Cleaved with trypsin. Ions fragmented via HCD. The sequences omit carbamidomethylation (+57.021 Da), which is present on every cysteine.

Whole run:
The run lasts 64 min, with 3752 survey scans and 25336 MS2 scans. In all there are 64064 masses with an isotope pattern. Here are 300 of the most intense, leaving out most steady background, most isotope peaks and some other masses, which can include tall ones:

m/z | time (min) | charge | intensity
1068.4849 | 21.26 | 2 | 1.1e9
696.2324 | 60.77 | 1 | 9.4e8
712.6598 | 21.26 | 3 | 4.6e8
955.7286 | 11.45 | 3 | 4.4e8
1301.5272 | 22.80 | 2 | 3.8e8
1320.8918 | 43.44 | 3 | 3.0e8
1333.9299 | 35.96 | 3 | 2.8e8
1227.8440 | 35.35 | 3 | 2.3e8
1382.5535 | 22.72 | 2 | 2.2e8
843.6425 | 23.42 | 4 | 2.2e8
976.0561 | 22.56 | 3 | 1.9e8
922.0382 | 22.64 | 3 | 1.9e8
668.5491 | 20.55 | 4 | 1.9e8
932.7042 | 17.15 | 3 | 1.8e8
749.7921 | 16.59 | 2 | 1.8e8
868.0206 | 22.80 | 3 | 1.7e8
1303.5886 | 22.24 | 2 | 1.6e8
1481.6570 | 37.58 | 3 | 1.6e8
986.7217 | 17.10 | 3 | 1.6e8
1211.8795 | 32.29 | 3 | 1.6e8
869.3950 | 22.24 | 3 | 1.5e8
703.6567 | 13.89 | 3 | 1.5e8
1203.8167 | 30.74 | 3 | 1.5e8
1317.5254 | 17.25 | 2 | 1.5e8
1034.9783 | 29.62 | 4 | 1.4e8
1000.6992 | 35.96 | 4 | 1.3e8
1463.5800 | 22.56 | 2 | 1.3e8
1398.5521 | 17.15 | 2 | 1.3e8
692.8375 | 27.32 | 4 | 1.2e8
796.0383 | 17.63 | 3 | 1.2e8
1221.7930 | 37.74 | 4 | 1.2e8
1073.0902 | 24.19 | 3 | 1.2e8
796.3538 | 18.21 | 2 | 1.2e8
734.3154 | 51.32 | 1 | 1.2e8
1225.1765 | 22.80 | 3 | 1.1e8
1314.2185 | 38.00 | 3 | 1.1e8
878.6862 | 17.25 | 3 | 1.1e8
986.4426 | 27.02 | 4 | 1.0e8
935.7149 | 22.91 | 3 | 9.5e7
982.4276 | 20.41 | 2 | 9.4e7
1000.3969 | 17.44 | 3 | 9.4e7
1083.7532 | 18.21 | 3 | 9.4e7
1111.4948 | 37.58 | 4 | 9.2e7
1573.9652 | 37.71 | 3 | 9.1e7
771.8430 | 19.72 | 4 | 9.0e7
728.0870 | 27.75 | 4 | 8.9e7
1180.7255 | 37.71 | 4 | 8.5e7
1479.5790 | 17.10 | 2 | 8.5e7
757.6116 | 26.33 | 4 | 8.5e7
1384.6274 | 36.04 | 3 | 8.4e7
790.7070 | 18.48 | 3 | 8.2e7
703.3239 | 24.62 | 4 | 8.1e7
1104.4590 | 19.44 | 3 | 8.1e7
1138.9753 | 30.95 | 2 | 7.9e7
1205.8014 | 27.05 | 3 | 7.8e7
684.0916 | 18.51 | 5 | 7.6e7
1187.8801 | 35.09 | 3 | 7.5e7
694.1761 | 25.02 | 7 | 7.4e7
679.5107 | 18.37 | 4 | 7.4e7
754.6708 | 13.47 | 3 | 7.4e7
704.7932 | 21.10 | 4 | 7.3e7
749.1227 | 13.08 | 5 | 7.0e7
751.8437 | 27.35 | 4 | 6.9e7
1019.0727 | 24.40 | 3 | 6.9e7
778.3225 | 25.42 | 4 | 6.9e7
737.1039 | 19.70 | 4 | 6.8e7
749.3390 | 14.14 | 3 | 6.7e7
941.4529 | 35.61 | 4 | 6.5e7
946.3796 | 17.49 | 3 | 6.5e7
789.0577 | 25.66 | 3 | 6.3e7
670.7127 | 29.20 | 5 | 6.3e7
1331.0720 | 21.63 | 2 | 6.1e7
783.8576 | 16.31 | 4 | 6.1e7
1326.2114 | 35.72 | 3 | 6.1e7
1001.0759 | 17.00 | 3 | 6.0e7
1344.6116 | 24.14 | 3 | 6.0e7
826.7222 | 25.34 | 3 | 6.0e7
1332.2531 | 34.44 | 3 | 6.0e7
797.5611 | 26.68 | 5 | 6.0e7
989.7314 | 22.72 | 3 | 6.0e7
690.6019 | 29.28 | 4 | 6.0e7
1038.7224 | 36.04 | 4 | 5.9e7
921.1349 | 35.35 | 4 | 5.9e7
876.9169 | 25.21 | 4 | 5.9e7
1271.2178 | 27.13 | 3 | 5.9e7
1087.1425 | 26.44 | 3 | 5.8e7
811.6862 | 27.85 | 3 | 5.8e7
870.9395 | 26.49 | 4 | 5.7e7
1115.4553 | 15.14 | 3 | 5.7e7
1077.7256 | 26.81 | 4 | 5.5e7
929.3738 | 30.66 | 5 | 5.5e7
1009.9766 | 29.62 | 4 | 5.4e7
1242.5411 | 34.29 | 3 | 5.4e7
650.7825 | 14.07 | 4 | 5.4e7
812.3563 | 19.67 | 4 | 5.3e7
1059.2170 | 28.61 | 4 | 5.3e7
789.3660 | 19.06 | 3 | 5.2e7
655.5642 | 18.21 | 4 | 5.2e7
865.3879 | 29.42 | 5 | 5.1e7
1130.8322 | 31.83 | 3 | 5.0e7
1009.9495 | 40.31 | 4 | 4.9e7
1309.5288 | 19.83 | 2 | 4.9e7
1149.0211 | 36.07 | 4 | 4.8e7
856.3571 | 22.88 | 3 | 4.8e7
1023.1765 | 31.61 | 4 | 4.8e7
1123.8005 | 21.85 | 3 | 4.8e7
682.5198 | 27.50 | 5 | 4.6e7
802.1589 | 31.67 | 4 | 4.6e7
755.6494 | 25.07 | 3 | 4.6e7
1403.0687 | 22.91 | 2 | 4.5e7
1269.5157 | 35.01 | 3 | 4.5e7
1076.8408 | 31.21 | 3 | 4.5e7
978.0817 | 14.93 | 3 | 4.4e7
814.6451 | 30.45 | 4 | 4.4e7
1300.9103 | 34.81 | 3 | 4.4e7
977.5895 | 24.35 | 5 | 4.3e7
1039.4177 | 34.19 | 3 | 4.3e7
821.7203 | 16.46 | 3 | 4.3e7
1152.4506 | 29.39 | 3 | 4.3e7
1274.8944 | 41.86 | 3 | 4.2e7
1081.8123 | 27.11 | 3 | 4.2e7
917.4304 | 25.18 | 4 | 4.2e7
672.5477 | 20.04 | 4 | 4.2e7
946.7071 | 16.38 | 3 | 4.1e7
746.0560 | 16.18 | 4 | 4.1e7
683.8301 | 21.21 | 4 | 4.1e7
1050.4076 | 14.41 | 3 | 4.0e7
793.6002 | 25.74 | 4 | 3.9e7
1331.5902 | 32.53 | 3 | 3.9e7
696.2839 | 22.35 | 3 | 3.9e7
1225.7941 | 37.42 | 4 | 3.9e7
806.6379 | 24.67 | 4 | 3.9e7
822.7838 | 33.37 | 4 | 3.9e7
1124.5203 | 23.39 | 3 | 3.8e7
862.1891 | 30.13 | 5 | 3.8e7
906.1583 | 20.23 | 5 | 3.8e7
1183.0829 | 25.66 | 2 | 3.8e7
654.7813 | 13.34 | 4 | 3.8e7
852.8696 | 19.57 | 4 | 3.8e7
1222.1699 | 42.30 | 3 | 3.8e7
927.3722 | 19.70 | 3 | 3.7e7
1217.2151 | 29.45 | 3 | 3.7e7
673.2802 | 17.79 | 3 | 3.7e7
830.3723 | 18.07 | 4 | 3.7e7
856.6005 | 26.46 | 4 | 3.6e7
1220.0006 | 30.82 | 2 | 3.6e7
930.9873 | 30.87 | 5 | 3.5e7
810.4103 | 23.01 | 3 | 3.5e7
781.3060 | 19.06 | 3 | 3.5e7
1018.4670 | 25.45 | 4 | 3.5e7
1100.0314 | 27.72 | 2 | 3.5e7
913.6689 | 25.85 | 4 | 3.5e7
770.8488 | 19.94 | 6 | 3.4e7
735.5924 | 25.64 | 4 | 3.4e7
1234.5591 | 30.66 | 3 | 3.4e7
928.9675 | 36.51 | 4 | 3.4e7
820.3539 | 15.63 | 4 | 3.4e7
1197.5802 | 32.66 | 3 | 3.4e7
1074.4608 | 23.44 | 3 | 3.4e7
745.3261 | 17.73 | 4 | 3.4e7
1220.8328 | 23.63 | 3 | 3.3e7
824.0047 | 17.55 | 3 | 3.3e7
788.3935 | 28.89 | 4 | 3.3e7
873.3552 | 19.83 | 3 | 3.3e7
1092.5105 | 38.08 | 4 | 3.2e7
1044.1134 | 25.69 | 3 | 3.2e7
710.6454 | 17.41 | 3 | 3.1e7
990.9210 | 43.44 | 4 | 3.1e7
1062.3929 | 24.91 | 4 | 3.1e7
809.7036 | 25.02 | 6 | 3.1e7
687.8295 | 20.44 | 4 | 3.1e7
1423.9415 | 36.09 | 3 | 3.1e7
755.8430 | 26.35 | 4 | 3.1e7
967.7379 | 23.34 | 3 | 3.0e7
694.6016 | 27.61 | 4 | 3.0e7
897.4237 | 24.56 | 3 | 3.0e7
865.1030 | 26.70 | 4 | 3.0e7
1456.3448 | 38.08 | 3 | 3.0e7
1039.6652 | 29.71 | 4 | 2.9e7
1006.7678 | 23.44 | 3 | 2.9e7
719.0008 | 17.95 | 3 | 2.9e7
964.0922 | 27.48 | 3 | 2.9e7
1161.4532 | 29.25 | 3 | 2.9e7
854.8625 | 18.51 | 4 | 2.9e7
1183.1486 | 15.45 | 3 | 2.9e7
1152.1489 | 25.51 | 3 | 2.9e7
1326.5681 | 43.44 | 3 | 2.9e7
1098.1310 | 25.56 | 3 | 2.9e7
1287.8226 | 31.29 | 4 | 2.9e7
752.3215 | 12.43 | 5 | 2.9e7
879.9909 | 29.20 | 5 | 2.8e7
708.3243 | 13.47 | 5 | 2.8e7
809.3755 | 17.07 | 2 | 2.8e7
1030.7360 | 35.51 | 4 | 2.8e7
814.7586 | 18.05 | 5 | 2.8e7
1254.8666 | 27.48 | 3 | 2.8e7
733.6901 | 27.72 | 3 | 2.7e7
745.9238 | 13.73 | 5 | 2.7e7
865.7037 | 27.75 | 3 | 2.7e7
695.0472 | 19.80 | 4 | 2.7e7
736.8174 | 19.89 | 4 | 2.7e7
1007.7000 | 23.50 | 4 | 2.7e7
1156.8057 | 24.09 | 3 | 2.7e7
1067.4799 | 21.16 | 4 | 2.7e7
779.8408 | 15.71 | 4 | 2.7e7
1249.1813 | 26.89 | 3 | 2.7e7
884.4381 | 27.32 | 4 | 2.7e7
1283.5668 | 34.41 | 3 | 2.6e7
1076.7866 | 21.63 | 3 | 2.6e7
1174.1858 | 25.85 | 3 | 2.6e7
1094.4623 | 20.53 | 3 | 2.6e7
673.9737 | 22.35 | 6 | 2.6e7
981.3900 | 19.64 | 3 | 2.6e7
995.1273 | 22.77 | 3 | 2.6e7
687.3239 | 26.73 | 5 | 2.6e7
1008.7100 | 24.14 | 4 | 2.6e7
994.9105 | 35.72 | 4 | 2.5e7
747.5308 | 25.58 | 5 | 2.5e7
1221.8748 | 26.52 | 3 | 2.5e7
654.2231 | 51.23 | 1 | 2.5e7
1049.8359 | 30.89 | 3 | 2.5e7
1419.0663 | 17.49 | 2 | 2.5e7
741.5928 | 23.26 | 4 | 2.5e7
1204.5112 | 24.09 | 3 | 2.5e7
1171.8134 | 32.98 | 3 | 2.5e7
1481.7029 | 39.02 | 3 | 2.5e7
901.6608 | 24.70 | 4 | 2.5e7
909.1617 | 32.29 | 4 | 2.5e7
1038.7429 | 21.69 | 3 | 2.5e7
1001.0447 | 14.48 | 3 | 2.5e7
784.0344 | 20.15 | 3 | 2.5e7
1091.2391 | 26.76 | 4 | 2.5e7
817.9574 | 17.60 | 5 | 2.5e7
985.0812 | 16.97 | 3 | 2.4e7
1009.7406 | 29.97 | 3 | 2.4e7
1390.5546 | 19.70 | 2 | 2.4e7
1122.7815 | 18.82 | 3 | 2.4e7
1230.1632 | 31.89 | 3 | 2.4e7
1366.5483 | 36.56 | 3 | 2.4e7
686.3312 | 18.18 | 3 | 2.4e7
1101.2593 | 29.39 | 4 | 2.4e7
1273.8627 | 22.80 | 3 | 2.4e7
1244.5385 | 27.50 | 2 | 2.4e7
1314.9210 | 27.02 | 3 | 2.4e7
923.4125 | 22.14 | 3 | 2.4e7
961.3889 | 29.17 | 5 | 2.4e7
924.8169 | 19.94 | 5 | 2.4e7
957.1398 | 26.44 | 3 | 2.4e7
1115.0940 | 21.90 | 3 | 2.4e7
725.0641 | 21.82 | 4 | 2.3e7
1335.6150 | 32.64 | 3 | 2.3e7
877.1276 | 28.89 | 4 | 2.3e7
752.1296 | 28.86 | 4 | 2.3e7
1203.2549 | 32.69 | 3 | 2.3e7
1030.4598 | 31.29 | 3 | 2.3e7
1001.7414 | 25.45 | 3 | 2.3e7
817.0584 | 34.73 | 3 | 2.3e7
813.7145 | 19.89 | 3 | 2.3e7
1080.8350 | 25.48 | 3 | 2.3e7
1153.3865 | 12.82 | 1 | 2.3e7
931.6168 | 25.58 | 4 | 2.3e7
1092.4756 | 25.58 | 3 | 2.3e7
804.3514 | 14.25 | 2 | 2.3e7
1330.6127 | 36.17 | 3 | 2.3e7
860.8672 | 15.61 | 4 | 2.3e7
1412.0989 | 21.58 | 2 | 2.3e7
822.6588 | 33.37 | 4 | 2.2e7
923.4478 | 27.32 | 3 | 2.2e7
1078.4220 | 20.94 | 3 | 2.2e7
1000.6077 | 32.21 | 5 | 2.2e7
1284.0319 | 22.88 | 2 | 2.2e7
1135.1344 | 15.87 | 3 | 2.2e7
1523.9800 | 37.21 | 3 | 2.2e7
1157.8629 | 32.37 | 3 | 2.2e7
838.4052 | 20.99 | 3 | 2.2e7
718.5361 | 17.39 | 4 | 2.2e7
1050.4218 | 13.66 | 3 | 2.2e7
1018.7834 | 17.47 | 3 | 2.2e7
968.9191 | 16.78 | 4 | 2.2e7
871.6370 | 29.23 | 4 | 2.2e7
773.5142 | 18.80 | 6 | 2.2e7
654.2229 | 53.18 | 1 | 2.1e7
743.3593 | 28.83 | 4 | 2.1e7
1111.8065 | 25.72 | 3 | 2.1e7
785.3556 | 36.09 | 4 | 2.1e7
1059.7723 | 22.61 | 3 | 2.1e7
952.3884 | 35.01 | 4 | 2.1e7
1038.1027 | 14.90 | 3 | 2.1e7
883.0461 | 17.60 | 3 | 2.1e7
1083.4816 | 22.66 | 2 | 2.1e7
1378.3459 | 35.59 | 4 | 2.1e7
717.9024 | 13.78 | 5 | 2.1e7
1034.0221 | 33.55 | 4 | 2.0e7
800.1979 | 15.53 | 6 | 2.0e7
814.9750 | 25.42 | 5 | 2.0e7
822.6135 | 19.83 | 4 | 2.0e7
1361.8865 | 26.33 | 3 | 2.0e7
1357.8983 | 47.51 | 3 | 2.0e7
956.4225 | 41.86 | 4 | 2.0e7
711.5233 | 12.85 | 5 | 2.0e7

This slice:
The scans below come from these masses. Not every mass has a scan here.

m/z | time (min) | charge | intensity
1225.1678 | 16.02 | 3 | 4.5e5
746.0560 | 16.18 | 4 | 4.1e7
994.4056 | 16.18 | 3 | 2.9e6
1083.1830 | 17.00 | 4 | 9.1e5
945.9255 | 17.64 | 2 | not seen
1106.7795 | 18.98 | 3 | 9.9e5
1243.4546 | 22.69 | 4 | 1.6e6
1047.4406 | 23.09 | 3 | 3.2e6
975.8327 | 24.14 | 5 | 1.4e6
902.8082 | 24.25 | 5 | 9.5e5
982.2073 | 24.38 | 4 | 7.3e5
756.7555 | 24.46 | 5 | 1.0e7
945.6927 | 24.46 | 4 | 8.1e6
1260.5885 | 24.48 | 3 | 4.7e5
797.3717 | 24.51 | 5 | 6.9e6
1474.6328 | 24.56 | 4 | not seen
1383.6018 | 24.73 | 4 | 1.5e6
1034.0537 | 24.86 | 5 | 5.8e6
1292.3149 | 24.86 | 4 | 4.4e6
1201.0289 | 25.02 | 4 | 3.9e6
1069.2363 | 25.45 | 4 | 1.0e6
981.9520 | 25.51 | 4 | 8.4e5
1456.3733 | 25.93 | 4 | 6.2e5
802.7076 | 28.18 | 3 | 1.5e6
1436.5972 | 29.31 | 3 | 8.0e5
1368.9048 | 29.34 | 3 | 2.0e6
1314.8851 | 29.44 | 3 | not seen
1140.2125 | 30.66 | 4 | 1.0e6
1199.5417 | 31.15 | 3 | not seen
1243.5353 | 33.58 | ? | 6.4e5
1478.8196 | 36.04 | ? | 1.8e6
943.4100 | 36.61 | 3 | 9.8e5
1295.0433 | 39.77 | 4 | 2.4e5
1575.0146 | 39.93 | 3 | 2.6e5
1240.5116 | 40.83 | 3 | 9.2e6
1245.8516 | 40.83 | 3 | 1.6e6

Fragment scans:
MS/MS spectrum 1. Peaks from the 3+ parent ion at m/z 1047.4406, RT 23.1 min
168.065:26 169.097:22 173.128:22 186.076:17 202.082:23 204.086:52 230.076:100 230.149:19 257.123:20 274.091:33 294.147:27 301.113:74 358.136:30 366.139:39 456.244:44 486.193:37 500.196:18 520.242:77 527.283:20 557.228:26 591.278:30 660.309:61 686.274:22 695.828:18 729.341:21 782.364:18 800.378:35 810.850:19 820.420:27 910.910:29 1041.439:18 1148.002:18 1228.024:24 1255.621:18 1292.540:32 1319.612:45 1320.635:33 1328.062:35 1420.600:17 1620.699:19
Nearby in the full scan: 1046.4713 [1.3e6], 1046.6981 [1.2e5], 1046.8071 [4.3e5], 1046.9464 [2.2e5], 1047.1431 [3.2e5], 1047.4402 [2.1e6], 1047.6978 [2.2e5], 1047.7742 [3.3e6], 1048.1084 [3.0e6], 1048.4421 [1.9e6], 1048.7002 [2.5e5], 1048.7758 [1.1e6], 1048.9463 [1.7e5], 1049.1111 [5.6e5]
Labelled peaks: y2 +M(ox)K at 294.147, y4 +PE at 520.242, y5 +A at 591.278, y7 +TK at 820.420, y12 at 1319.612, y12++ at 660.309, y13++ +A at 695.828, y15 +DD at 1620.699, y15++ at 810.850, y17++ +TV at 910.910, y21++ at 1148.002, y22++ +C at 1228.024, y23++ +E at 1292.540, y24++ +A at 1328.062, y26++ +GQ at 1420.600, b2 +ND at 230.076, b3 +A at 301.113, b4 +G at 358.136, b5 +Q at 486.193, b6 +A at 557.228, b7 +E at 686.274, y2-CH4SO at 230.149, y4-CH4SO at 456.244, y5-CH4SO at 527.283, y12-CH4SO at 1255.621, a2 at 202.082, precursor-H2O+++ at 1041.439, int AP at 169.097, int AGQ at 257.123, int PASEN(deam) at 500.196
Sequence: NDAGQAECSCQVTVDDAPASEN(deam)TKAPEM(ox)K, fairly high

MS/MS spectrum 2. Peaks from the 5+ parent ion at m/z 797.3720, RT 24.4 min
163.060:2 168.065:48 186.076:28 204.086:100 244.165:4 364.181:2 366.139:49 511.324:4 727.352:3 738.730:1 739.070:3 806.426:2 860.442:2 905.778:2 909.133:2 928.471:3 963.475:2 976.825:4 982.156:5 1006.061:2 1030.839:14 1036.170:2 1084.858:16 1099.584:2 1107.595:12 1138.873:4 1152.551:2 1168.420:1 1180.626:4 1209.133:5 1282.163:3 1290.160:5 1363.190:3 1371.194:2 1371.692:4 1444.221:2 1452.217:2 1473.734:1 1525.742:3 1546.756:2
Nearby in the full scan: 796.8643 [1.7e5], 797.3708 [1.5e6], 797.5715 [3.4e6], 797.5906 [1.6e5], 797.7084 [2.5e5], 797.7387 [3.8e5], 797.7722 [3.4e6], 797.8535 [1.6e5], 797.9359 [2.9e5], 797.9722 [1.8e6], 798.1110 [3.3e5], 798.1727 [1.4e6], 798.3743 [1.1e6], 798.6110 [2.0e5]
Labelled peaks: no assignments
Sequence: unidentified

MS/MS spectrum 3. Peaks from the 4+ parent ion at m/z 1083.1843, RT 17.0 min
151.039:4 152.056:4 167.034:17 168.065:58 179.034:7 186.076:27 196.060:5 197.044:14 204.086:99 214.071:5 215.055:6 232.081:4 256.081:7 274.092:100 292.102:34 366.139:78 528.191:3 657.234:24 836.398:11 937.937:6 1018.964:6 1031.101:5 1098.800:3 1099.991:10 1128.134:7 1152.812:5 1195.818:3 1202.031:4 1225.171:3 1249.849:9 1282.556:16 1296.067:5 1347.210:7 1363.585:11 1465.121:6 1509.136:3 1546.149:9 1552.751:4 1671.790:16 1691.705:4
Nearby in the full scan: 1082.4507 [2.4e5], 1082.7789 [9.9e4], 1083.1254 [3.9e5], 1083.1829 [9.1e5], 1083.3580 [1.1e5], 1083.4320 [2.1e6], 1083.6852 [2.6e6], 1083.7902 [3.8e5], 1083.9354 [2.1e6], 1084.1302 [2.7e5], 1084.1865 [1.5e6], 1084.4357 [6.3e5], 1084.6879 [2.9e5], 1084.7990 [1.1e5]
Labelled peaks: no assignments
Sequence: not identified

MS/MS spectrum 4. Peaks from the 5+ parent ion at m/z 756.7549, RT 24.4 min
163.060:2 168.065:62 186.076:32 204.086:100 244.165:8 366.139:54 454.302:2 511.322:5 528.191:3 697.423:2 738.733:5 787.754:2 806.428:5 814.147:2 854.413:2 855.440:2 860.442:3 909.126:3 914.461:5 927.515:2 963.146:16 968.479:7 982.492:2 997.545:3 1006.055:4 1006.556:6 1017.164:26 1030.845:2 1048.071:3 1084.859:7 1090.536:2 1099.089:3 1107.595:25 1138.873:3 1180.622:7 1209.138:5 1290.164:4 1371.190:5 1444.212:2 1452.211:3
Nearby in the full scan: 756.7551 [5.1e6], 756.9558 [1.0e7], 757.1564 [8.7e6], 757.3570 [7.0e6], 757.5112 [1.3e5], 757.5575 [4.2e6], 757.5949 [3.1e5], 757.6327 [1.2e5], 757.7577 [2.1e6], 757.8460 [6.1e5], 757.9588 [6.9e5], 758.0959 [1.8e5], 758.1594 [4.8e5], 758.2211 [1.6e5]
Labelled peaks: y2 +PK at 244.165, y4 +PL at 454.302, y5 +G at 511.322, y7 +SV at 697.423, y9 +TE at 927.515, HexNAc-2H2O at 168.065, HexNAc-H2O at 186.076, HexNAc at 204.086, HexHexNAc at 366.139, Hex2HexNAc at 528.191, Y1+++ at 738.733, Y2+++ at 806.428, Y3+++ at 860.442, Y4+++ at 914.461, Y5+++ at 968.479, Y0++ at 1006.055, Y1++ at 1107.595, Y1+Fuc++ at 1180.622, Y2++ at 1209.138, Y3++ at 1290.164, Y4++ at 1371.190, Y5++ at 1452.211, Y0++ isotope at 1006.556
Sequence: KLHINHNN(HexNAc4Hex5Fuc1)LTESVGPLPK, fairly high

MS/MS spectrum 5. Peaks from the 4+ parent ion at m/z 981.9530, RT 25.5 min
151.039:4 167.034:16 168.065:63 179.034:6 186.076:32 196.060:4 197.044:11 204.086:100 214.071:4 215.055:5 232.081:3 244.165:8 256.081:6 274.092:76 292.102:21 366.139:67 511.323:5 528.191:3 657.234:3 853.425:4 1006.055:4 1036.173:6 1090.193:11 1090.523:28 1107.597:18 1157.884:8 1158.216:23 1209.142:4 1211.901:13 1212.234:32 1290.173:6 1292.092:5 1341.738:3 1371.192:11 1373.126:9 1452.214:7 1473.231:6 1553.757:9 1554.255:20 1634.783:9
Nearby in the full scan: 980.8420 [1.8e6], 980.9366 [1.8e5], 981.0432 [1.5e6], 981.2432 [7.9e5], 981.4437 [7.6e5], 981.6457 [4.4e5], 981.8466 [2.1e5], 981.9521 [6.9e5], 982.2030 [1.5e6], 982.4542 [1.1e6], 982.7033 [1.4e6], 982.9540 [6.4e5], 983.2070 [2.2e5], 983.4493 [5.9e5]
Labelled peaks: no assignments
Sequence: no reliable match

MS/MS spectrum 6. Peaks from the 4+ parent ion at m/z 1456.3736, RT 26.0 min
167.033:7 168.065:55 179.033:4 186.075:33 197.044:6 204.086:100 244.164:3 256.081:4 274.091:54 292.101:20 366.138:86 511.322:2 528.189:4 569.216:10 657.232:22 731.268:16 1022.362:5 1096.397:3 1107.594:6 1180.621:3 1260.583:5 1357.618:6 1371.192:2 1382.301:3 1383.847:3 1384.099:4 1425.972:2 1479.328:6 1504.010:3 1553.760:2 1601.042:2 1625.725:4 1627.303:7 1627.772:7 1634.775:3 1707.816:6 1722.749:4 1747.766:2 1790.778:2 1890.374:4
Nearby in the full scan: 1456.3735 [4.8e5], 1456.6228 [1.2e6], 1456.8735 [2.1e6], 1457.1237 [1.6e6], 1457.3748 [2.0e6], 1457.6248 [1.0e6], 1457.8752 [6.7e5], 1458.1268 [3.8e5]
Labelled peaks: no assignments
Sequence: no reliable match

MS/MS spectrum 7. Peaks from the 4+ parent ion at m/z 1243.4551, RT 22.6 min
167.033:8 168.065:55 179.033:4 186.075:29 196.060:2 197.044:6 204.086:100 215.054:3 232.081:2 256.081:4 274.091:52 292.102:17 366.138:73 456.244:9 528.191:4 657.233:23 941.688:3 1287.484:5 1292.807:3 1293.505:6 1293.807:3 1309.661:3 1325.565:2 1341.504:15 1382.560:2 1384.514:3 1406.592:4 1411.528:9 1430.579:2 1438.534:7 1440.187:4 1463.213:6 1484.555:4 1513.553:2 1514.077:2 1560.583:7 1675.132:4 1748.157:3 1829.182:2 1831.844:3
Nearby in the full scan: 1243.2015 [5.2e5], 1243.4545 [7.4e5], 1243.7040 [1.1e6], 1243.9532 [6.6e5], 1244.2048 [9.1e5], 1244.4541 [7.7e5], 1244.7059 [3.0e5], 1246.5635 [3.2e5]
Labelled peaks: no assignments
Sequence: none found

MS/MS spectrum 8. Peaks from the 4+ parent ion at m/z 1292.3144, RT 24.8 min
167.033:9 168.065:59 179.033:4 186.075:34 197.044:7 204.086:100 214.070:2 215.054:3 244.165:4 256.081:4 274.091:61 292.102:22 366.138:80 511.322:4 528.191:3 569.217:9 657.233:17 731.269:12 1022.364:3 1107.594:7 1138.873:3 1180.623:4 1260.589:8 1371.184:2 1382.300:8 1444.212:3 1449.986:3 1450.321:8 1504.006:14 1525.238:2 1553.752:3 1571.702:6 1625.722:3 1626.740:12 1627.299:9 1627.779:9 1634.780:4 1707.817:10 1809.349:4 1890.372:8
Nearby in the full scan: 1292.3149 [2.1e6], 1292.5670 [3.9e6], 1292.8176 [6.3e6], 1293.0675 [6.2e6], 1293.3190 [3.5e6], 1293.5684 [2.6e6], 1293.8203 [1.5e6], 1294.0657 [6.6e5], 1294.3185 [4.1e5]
Labelled peaks: no assignments
Sequence: none found

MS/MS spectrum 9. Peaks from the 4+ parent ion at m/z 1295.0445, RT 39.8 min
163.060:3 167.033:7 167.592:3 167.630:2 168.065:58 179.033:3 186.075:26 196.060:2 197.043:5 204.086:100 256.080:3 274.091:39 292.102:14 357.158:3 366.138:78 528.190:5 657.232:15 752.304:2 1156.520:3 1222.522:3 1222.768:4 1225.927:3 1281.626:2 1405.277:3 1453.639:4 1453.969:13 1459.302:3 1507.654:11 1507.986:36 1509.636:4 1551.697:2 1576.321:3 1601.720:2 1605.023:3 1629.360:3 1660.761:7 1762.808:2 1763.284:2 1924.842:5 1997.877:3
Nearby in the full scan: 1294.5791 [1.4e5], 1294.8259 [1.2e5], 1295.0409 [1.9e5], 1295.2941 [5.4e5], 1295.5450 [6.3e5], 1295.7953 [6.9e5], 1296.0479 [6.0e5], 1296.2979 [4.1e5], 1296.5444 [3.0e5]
Labelled peaks: no assignments
Sequence: unidentified

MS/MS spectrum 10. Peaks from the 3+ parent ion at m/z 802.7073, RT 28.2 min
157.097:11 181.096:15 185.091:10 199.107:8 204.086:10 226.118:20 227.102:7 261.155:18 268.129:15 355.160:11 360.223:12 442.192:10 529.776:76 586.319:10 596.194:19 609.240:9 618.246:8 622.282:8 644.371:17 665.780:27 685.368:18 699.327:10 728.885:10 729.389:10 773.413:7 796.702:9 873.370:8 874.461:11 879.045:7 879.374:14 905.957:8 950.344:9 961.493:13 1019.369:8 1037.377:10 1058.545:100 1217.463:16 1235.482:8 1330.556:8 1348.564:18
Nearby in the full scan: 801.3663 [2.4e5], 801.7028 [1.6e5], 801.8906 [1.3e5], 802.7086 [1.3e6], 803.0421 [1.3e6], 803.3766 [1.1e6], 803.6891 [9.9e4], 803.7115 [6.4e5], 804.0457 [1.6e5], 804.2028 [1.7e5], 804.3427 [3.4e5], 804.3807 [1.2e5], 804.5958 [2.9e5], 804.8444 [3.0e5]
Labelled peaks: y2 +NK at 261.155, y3 +V at 360.223, y6 +GQV at 644.371, y7 +E at 773.413, y8 +T at 874.461, y9 +S at 961.493, y10 +P at 1058.545, y10++ at 529.776, y11++ +L at 586.319, y13++ +PT at 685.368, y14++ +S at 728.885, y17++ +PQE at 905.957, b5 at 596.194, b8 +PQE at 950.344, b9 +S at 1037.377, b11 +PT at 1235.482, b12 +L at 1348.564, b2-H3PO4 at 185.091, b9-H2O at 1019.369, b11-H2O at 1217.463, b12-H2O at 1330.556, precursor-H2O+++ at 796.702, int PT-H2O at 181.096, int PT at 199.107, int PQ at 226.118, int PE at 227.102, int EPQ at 355.160, int PQES at 442.192, y14++ isotope at 729.389
Sequence: TT(ph)SPEPQESPTLPSTEGQVVNK, low; else T(ph)TSPEPQESPTLPSTEGQVVNK, very low; else TTS(ph)PEPQESPTLPSTEGQVVNK, very low
These differ only in where the modification sits.

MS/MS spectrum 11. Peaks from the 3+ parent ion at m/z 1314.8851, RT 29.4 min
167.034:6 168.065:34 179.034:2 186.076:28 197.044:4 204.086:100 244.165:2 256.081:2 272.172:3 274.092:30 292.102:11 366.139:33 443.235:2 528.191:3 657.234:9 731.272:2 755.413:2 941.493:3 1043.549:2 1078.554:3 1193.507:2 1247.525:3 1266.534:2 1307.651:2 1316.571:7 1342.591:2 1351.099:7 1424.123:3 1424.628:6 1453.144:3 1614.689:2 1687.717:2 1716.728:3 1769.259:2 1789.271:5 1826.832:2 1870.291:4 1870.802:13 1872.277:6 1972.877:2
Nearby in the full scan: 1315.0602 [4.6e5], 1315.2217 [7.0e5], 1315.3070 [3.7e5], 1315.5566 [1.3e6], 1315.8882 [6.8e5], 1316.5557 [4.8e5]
Labelled peaks: y2 +PR at 272.172, y4 +GN at 443.235, y7 +QAI at 755.413, y8 +W at 941.493, y9 +H at 1078.554, HexNAc-2H2O at 168.065, HexNAc-H2O at 186.076, HexNAc at 204.086, HexHexNAc at 366.139, Hex2HexNAc at 528.191, Y1++ at 1351.099, Y1+Fuc++ at 1424.123, Y4++ at 1614.689, Y1+Fuc++ isotope at 1424.628
Sequence: CSGDGLDSDGNQTLHWQAIGNPR carrying about 1445 Da of N-glycan of unsettled composition, fairly high

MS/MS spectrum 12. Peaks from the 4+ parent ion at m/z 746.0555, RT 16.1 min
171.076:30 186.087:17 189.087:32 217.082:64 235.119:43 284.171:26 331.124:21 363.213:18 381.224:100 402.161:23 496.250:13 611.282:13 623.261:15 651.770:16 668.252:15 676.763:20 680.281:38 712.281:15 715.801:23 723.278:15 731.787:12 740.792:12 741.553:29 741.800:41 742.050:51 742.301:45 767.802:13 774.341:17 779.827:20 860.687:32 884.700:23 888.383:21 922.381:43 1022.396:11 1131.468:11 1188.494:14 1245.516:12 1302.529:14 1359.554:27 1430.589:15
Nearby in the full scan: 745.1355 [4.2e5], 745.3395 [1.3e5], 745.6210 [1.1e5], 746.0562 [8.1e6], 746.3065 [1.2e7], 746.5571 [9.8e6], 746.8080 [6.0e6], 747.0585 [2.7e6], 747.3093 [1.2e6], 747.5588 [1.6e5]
Labelled peaks: y2 +HK at 284.171, y3 +P at 381.224, y4 +D at 496.250, y5 +D at 611.282, y6 +Y at 774.341, y7 +N at 888.383, y10 +GGE at 1131.468, y11 +G at 1188.494, y12 +G at 1245.516, y12++ at 623.261, y13 +G at 1302.529, y13++ at 651.770, y14 +G at 1359.554, y14++ at 680.281, y15 +A at 1430.589, y15++ at 715.801, y17++ +GA at 779.827, y31+++ at 860.687, y33+++ +NA at 922.381, b2 +TD at 217.082, b3 +N at 331.124, b4 +A at 402.161, b17++ at 676.763, b18++ +A at 712.281, b19++ +G at 740.792, y3-H2O at 363.213, b17-NH3++ at 668.252, b19-H2O++ at 731.787, b20-NH3++ at 767.802, a2 at 189.087, precursor-H2O++++ at 741.553, precursor-NH3++++ at 741.800, int NA at 186.087, int PH at 235.119, precursor-NH3++++ isotope at 742.050, precursor-NH3++++ 2nd isotope at 742.301
Sequence: TDNAGDQHGGGGGGGGGAGAAGGGGGGENYDDPHK, high

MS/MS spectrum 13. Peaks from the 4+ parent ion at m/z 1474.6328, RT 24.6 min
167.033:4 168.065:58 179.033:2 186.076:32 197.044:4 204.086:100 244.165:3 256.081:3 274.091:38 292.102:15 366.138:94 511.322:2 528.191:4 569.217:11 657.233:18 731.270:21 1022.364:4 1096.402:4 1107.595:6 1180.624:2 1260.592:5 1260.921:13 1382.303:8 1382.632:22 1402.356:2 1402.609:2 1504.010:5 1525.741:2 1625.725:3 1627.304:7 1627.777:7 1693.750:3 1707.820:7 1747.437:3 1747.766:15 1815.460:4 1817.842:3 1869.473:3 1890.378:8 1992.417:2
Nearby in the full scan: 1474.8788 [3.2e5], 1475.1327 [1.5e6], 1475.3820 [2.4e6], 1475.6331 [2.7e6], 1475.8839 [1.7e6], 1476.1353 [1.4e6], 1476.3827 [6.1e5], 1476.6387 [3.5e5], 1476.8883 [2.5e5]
Labelled peaks: no assignments
Sequence: no confident match

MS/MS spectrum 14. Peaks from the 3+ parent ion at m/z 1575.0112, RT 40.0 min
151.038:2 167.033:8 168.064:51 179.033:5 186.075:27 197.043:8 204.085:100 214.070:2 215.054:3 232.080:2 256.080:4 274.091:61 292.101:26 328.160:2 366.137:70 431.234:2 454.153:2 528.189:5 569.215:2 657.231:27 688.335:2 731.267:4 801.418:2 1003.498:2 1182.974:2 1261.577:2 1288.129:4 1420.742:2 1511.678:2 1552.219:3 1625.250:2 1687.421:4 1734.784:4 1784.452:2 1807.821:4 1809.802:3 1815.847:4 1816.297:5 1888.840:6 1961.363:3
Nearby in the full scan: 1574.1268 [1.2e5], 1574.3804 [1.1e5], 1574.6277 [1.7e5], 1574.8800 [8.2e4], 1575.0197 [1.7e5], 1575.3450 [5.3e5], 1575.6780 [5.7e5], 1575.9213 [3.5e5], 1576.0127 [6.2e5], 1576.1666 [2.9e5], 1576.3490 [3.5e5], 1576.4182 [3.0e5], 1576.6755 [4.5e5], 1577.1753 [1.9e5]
Labelled peaks: no assignments
Sequence: unknown

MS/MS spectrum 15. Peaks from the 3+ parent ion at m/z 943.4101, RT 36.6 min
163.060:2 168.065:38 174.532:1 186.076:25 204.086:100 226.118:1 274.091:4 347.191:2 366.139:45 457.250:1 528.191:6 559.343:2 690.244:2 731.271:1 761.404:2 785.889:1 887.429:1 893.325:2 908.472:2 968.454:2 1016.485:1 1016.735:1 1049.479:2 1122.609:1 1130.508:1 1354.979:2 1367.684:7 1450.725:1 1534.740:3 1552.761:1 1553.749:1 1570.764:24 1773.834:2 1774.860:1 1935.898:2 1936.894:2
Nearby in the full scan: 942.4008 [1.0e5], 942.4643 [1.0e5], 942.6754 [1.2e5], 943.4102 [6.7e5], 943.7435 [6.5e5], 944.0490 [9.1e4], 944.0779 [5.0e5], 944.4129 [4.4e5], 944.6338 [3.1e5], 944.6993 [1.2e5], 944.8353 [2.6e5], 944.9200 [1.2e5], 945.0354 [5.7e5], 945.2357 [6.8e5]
Labelled peaks: y3 +AEK at 347.191, y5 +LV at 559.343, y7 +SD at 761.404, y8 +F at 908.472, y10 +TL at 1122.609, HexNAc-2H2O at 168.065, HexNAc-H2O at 186.076, HexNAc at 204.086, HexHexNAc at 366.139, Hex2HexNAc at 528.191, Y1++ at 785.889, Y2++ at 887.429, Y3++ at 968.454, Y4++ at 1049.479, Y5++ at 1130.508, Y0 at 1367.684, Y1 at 1570.764, Y2 at 1773.834, Y3 at 1935.898, Y3 isotope at 1936.894
Sequence: N(HexNAc4Hex4)MTLFSDLVAEK, fairly high

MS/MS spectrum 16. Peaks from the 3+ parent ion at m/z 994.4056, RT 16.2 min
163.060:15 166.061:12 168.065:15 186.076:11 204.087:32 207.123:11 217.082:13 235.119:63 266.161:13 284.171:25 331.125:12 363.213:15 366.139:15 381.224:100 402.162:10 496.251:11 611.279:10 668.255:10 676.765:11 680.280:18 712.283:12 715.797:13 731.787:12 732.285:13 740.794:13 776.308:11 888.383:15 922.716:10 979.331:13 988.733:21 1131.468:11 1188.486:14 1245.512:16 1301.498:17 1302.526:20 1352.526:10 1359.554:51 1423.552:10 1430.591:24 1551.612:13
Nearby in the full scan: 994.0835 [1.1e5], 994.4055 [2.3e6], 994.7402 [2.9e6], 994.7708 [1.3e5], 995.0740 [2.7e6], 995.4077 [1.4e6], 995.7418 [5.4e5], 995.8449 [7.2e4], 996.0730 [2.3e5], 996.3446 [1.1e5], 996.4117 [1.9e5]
Same neutral mass as scan 12, in a different charge state and at about the same time. Shared peaks include that scan's y10, y11, y12, y13, y14, y14++, y15 and y15++.
Labelled peaks: y2 +HK at 284.171, y3 +P at 381.224, y4 +D at 496.251, y5 +D at 611.279, y7 +NY at 888.383, y10 +GGE at 1131.468, y11 +G at 1188.486, y12 +G at 1245.512, y13 +G at 1302.526, y14 +G at 1359.554, y14++ at 680.280, y15 +A at 1430.591, y15++ at 715.797, b2 +TD at 217.082, b3 +N at 331.125, b4 +A at 402.162, b17 at 1352.526, b17++ at 676.765, b18 +A at 1423.552, b18++ at 712.283, b19++ +G at 740.794, b20 +A at 1551.612, b20++ at 776.308, y2-H2O at 266.161, y3-H2O at 363.213, b17-NH3++ at 668.255, b19-H2O++ at 731.787, b19-NH3++ at 732.285, precursor-NH3+++ at 988.733, int PH-CO at 207.123, int PH at 235.119
Sequence: TDNAGDQHGGGGGGGGGAGAAGGGGGGENYDDPHK, high

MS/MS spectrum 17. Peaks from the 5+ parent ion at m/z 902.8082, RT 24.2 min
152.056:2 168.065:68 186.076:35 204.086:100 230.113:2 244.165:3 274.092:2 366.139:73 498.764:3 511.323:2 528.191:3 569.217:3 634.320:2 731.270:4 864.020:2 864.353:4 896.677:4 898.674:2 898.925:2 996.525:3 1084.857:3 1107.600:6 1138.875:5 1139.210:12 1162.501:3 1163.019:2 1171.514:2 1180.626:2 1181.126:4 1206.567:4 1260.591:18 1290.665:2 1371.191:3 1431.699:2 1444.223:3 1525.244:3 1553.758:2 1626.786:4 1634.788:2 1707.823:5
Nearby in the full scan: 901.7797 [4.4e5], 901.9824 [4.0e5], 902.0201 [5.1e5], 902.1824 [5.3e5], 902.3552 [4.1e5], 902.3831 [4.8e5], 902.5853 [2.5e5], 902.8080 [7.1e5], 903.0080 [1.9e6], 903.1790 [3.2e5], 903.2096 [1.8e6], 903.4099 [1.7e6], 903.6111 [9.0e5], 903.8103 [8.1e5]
Labelled peaks: no assignments
Sequence: none found

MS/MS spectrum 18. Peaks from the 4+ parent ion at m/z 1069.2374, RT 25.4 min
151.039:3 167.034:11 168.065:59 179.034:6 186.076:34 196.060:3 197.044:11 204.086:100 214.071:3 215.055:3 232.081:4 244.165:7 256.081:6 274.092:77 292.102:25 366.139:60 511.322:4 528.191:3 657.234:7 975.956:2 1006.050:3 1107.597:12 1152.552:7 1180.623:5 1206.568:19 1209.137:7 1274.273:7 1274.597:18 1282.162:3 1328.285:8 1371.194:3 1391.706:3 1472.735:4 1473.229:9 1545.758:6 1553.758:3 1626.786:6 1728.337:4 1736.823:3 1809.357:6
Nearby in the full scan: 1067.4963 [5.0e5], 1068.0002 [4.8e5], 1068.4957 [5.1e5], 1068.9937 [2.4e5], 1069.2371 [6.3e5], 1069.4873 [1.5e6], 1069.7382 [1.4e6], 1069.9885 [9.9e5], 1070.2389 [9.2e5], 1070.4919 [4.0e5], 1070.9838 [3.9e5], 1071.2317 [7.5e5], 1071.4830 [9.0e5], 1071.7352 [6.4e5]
Labelled peaks: no assignments
Sequence: unassigned

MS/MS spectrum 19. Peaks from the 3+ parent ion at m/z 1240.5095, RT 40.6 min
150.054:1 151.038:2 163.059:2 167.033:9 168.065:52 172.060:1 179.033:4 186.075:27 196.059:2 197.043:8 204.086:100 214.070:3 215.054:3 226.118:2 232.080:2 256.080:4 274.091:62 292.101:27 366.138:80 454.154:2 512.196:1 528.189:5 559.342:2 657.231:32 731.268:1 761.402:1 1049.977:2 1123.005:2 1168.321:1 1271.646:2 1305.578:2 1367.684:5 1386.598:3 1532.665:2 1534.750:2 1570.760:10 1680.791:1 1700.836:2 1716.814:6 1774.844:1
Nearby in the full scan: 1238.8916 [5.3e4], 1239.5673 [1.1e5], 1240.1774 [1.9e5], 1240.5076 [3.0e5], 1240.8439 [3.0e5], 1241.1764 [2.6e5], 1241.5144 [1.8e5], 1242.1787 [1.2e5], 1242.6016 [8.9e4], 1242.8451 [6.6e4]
Labelled peaks: no assignments
Sequence: no confident match

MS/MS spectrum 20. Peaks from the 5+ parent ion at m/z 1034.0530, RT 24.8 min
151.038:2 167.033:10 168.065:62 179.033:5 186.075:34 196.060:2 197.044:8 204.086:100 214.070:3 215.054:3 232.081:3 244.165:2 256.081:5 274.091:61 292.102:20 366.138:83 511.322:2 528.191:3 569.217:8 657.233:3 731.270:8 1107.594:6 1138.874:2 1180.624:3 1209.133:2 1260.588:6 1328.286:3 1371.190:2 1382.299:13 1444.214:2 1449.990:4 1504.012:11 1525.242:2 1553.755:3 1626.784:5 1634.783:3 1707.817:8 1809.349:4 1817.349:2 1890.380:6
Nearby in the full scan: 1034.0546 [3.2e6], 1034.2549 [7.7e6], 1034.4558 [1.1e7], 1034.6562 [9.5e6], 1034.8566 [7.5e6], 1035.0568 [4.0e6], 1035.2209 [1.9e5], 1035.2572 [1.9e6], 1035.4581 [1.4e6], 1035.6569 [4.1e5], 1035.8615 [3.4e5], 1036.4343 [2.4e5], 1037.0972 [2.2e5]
Labelled peaks: no assignments
Sequence: unassigned

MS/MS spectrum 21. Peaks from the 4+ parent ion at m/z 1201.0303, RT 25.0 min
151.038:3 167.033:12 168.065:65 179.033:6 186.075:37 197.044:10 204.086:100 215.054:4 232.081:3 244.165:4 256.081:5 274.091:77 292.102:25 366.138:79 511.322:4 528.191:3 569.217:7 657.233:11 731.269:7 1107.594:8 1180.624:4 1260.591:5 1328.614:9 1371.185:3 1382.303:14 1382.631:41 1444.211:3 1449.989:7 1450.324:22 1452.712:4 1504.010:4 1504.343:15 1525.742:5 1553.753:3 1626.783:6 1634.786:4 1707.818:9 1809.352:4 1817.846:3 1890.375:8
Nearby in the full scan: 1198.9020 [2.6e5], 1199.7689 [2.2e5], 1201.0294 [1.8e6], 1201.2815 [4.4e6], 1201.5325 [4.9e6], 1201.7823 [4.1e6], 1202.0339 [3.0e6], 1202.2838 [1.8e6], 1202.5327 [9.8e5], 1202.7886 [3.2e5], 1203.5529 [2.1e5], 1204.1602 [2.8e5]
Labelled peaks: no assignments
Sequence: no peptide assigned

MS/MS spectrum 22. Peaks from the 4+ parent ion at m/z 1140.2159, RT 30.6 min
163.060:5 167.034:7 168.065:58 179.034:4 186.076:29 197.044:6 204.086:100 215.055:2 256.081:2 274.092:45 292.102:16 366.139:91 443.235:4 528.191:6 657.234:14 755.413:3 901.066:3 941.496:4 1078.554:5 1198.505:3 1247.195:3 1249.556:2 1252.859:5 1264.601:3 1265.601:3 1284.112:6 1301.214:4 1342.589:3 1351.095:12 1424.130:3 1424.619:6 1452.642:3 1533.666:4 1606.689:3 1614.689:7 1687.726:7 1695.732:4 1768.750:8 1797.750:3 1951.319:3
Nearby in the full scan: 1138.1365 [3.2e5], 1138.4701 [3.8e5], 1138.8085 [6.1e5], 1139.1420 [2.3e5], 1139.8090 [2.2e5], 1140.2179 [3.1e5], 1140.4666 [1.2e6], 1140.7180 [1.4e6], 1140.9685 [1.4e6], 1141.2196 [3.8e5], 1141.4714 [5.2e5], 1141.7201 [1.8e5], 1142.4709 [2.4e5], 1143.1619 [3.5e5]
Labelled peaks: no assignments
Sequence: unidentified

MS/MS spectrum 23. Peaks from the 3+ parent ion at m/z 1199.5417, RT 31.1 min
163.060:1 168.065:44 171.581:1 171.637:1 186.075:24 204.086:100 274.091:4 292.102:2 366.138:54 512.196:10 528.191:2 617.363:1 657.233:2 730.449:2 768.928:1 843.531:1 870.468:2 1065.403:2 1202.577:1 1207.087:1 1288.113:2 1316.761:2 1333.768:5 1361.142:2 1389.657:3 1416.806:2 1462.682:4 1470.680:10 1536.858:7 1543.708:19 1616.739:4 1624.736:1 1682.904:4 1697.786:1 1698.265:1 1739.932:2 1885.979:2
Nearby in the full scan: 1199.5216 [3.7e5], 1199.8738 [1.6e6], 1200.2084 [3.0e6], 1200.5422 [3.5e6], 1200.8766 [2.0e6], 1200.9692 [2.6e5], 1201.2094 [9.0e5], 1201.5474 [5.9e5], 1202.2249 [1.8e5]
Labelled peaks: b5 at 617.363, b6 +I at 730.449, b7 +L at 843.531, HexNAc-2H2O at 168.065, HexNAc-H2O at 186.075, HexNAc at 204.086, NeuAc-H2O at 274.091, NeuAc at 292.102, HexHexNAc at 366.138, HexHexNAcFuc at 512.196, Hex2HexNAc at 528.191, HexHexNAcNeuAc at 657.233, Y1++ at 768.928, Y2++ at 870.468, Y0 at 1333.768, Y1 at 1536.858, Y1+Fuc at 1682.904, Y2 at 1739.932, Y2+Fuc at 1885.979
Sequence: KLDFIILN(HexNAc5Hex5Fuc1NeuAc1)ETK, fairly high

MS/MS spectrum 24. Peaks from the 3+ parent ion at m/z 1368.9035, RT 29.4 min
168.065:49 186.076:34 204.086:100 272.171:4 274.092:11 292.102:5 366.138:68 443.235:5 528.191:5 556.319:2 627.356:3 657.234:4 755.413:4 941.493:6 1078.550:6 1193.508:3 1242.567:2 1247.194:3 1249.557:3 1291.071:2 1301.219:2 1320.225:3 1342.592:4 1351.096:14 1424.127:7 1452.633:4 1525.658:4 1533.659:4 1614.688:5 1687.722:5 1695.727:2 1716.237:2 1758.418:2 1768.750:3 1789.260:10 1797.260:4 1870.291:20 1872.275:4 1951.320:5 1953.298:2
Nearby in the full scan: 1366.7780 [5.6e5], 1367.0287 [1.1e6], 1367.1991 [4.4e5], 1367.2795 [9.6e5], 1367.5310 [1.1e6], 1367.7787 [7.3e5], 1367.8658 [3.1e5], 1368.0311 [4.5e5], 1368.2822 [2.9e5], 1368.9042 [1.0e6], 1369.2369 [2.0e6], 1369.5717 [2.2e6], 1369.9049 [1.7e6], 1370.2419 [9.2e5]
Labelled peaks: y2 +PR at 272.171, y4 +GN at 443.235, y5 +I at 556.319, y6 +A at 627.356, y7 +Q at 755.413, y8 +W at 941.493, y9 +H at 1078.550, HexNAc-2H2O at 168.065, HexNAc-H2O at 186.076, HexNAc at 204.086, HexHexNAc at 366.138, Hex2HexNAc at 528.191, Y0++ at 1249.557, Y1++ at 1351.096, Y1+Fuc++ at 1424.127, Y2++ at 1452.633, Y2+Fuc++ at 1525.658, Y3++ at 1533.659, Y4++ at 1614.688, Y5++ at 1695.727
Sequence: CSGDGLDSDGNQTLHWQAIGNPR carrying about 1607 Da of N-glycan of unsettled composition, fairly high

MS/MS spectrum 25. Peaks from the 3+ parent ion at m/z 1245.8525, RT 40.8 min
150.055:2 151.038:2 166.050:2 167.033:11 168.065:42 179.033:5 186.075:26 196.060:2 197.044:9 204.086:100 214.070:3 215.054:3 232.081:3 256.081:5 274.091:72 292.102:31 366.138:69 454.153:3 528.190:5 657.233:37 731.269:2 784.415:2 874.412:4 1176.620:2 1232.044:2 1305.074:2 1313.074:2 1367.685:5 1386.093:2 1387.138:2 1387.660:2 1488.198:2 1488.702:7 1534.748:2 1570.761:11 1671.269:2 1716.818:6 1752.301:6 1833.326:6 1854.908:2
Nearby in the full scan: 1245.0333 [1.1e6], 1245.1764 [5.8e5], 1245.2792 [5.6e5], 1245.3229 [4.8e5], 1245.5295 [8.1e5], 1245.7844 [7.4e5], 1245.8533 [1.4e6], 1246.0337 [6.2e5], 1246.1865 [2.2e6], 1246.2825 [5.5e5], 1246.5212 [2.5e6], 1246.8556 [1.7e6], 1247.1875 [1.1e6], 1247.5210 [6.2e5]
Labelled peaks: no assignments
Sequence: no peptide assigned

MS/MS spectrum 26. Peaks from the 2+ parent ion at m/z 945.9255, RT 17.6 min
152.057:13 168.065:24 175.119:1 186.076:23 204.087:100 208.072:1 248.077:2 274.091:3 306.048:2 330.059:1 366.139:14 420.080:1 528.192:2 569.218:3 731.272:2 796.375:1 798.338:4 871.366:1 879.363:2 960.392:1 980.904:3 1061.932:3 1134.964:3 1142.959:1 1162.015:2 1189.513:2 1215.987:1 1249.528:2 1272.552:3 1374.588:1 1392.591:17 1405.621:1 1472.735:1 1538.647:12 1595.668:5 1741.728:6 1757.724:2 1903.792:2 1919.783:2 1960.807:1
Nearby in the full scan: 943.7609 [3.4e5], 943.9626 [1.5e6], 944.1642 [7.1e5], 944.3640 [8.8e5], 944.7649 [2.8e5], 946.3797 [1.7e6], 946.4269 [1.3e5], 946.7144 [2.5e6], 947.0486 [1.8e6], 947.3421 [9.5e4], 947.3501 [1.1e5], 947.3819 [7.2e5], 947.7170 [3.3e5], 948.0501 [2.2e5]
Labelled peaks: y14 at 1249.528, y16 +GV at 1405.621
Sequence: GGAAGTAGVGETGSGDQAGGEGK, low

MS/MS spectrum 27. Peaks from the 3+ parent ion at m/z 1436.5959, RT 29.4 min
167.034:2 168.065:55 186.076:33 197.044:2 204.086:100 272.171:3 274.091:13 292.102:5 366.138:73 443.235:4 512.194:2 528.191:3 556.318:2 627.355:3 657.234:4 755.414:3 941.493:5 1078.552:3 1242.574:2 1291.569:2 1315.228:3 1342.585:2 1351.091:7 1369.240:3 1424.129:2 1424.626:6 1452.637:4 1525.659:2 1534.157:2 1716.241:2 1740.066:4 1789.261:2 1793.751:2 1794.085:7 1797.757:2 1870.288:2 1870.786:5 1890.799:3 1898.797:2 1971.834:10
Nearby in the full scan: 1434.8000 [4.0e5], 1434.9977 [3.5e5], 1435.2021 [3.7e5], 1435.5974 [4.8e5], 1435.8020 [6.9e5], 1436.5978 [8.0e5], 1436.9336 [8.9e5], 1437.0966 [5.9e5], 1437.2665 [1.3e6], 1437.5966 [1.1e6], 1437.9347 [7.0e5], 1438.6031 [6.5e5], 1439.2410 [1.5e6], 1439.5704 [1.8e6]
Labelled peaks: y2 +PR at 272.171, y4 +GN at 443.235, y5 +I at 556.318, y6 +A at 627.355, y7 +Q at 755.414, y8 +W at 941.493, y9 +H at 1078.552, HexNAc-2H2O at 168.065, HexNAc-H2O at 186.076, HexNAc at 204.086, HexHexNAc at 366.138, HexHexNAcFuc at 512.194, Hex2HexNAc at 528.191, Y1++ at 1351.091, Y1+Fuc++ at 1424.129, Y2++ at 1452.637, Y2+Fuc++ at 1525.659, Y1+Fuc++ isotope at 1424.626
Sequence: CSGDGLDSDGNQTLHWQAIGNPR carrying about 1810 Da of N-glycan of unsettled composition, fairly high

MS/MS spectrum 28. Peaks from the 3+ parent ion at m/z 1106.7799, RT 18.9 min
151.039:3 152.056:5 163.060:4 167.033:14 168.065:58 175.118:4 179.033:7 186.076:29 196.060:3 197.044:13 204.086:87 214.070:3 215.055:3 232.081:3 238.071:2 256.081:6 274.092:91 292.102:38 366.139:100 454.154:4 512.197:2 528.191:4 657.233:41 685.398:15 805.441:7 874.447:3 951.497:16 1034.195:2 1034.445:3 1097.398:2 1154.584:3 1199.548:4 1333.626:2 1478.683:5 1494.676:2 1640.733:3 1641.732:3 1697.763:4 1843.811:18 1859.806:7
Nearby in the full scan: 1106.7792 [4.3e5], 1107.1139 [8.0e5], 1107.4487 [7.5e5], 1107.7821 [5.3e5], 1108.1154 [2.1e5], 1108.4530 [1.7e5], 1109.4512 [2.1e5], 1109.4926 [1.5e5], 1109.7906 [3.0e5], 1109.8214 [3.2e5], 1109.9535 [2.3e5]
Labelled peaks: no assignments
Sequence: no peptide assigned

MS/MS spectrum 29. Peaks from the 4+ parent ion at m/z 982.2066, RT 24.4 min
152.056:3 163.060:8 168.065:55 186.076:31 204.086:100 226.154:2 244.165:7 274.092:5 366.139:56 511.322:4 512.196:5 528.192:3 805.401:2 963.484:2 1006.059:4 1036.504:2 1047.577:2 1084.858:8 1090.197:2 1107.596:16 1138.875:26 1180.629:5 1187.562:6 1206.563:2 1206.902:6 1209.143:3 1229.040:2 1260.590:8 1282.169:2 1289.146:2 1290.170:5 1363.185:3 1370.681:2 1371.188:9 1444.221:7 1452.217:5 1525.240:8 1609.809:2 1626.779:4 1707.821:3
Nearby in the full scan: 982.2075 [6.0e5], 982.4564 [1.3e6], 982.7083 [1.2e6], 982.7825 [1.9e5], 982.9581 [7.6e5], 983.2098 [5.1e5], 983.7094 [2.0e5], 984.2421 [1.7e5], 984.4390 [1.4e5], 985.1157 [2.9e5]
Labelled peaks: no assignments
Sequence: unknown

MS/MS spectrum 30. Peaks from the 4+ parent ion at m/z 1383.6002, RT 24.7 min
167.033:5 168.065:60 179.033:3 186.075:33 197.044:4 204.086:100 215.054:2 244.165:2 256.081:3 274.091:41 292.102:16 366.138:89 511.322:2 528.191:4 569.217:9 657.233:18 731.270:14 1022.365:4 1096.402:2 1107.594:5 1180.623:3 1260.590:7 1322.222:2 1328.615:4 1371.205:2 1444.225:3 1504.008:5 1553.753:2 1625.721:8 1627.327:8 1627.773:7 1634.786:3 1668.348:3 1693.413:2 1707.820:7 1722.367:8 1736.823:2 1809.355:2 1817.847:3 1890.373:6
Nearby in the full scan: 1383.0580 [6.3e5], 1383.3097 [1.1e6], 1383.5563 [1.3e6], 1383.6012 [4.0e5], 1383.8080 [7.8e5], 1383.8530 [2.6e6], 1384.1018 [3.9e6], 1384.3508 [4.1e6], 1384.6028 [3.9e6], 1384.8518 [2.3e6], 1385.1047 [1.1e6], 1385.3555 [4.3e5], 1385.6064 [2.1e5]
Labelled peaks: no assignments
Sequence: no confident match

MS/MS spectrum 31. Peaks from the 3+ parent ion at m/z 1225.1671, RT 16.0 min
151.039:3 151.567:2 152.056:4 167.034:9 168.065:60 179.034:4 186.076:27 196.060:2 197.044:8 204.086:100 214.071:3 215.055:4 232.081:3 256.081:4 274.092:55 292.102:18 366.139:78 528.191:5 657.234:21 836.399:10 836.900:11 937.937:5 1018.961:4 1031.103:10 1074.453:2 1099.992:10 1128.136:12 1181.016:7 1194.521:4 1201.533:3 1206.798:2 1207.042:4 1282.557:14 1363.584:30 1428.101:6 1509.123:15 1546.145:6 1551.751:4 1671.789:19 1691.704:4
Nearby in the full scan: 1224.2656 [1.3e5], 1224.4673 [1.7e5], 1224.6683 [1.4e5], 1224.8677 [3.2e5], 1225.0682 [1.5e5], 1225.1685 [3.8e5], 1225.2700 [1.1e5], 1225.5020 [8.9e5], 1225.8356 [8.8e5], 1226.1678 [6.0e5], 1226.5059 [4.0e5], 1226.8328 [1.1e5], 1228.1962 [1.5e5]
Labelled peaks: no assignments
Sequence: unassigned

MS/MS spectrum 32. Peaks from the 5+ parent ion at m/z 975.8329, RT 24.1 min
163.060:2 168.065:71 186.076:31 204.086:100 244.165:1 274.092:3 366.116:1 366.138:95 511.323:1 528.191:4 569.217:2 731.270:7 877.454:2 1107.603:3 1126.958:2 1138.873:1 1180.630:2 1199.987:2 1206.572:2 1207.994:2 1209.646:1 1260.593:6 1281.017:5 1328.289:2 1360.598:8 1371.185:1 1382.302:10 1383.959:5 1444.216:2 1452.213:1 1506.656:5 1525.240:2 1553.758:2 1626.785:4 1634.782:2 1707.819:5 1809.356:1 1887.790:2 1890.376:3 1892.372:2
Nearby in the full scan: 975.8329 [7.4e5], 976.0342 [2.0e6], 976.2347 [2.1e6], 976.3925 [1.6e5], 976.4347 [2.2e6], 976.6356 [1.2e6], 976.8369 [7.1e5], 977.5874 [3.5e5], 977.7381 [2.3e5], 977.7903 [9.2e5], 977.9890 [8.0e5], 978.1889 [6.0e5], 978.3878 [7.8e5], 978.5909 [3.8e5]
Labelled peaks: no assignments
Sequence: none found

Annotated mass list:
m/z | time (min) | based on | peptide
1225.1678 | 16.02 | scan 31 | unlabelled
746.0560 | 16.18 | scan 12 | TDNAGDQHGGGGGGGGGAGAAGGGGGGENYDDPHK
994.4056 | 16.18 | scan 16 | TDNAGDQHGGGGGGGGGAGAAGGGGGGENYDDPHK
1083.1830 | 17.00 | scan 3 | unlabelled
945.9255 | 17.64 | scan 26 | GGAAGTAGVGETGSGDQAGGEGK (uncertain)
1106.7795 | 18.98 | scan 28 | unlabelled
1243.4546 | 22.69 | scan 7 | unlabelled
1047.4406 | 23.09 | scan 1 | NDAGQAECSCQVTVDDAPASEN(deam)TKAPEM(ox)K
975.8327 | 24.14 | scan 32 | unlabelled
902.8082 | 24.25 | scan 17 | unlabelled
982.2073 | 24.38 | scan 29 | unlabelled
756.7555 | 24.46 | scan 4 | KLHINHNN(HexNAc4Hex5Fuc1)LTESVGPLPK
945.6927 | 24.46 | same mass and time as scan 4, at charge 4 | KLHINHNN(HexNAc4Hex5Fuc1)LTESVGPLPK
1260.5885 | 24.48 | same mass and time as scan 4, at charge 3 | KLHINHNN(HexNAc4Hex5Fuc1)LTESVGPLPK
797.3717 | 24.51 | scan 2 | unlabelled
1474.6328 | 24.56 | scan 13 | unlabelled
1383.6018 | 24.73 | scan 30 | unlabelled
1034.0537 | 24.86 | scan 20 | unlabelled
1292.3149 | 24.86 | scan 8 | unlabelled
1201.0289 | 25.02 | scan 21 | unlabelled
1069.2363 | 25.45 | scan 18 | unlabelled
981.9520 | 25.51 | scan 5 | unlabelled
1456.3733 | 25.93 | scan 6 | unlabelled
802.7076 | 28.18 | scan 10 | TT(ph)SPEPQESPTLPSTEGQVVNK (site uncertain)
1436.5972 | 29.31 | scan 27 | CSGDGLDSDGNQTLHWQAIGNPR with an N-glycan of about 1810 Da, composition not settled
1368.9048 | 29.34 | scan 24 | CSGDGLDSDGNQTLHWQAIGNPR plus an N-glycan near 1607 Da; its composition is open
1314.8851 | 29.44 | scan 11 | CSGDGLDSDGNQTLHWQAIGNPR with an N-glycan of about 1445 Da, composition not settled
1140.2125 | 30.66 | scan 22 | unlabelled
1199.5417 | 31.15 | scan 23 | KLDFIILN(HexNAc5Hex5Fuc1NeuAc1)ETK
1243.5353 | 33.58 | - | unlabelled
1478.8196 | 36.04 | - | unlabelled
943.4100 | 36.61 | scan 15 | N(HexNAc4Hex4)MTLFSDLVAEK
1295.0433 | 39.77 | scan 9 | unlabelled
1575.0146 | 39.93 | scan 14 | unlabelled
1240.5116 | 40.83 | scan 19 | unlabelled
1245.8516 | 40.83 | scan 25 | unlabelled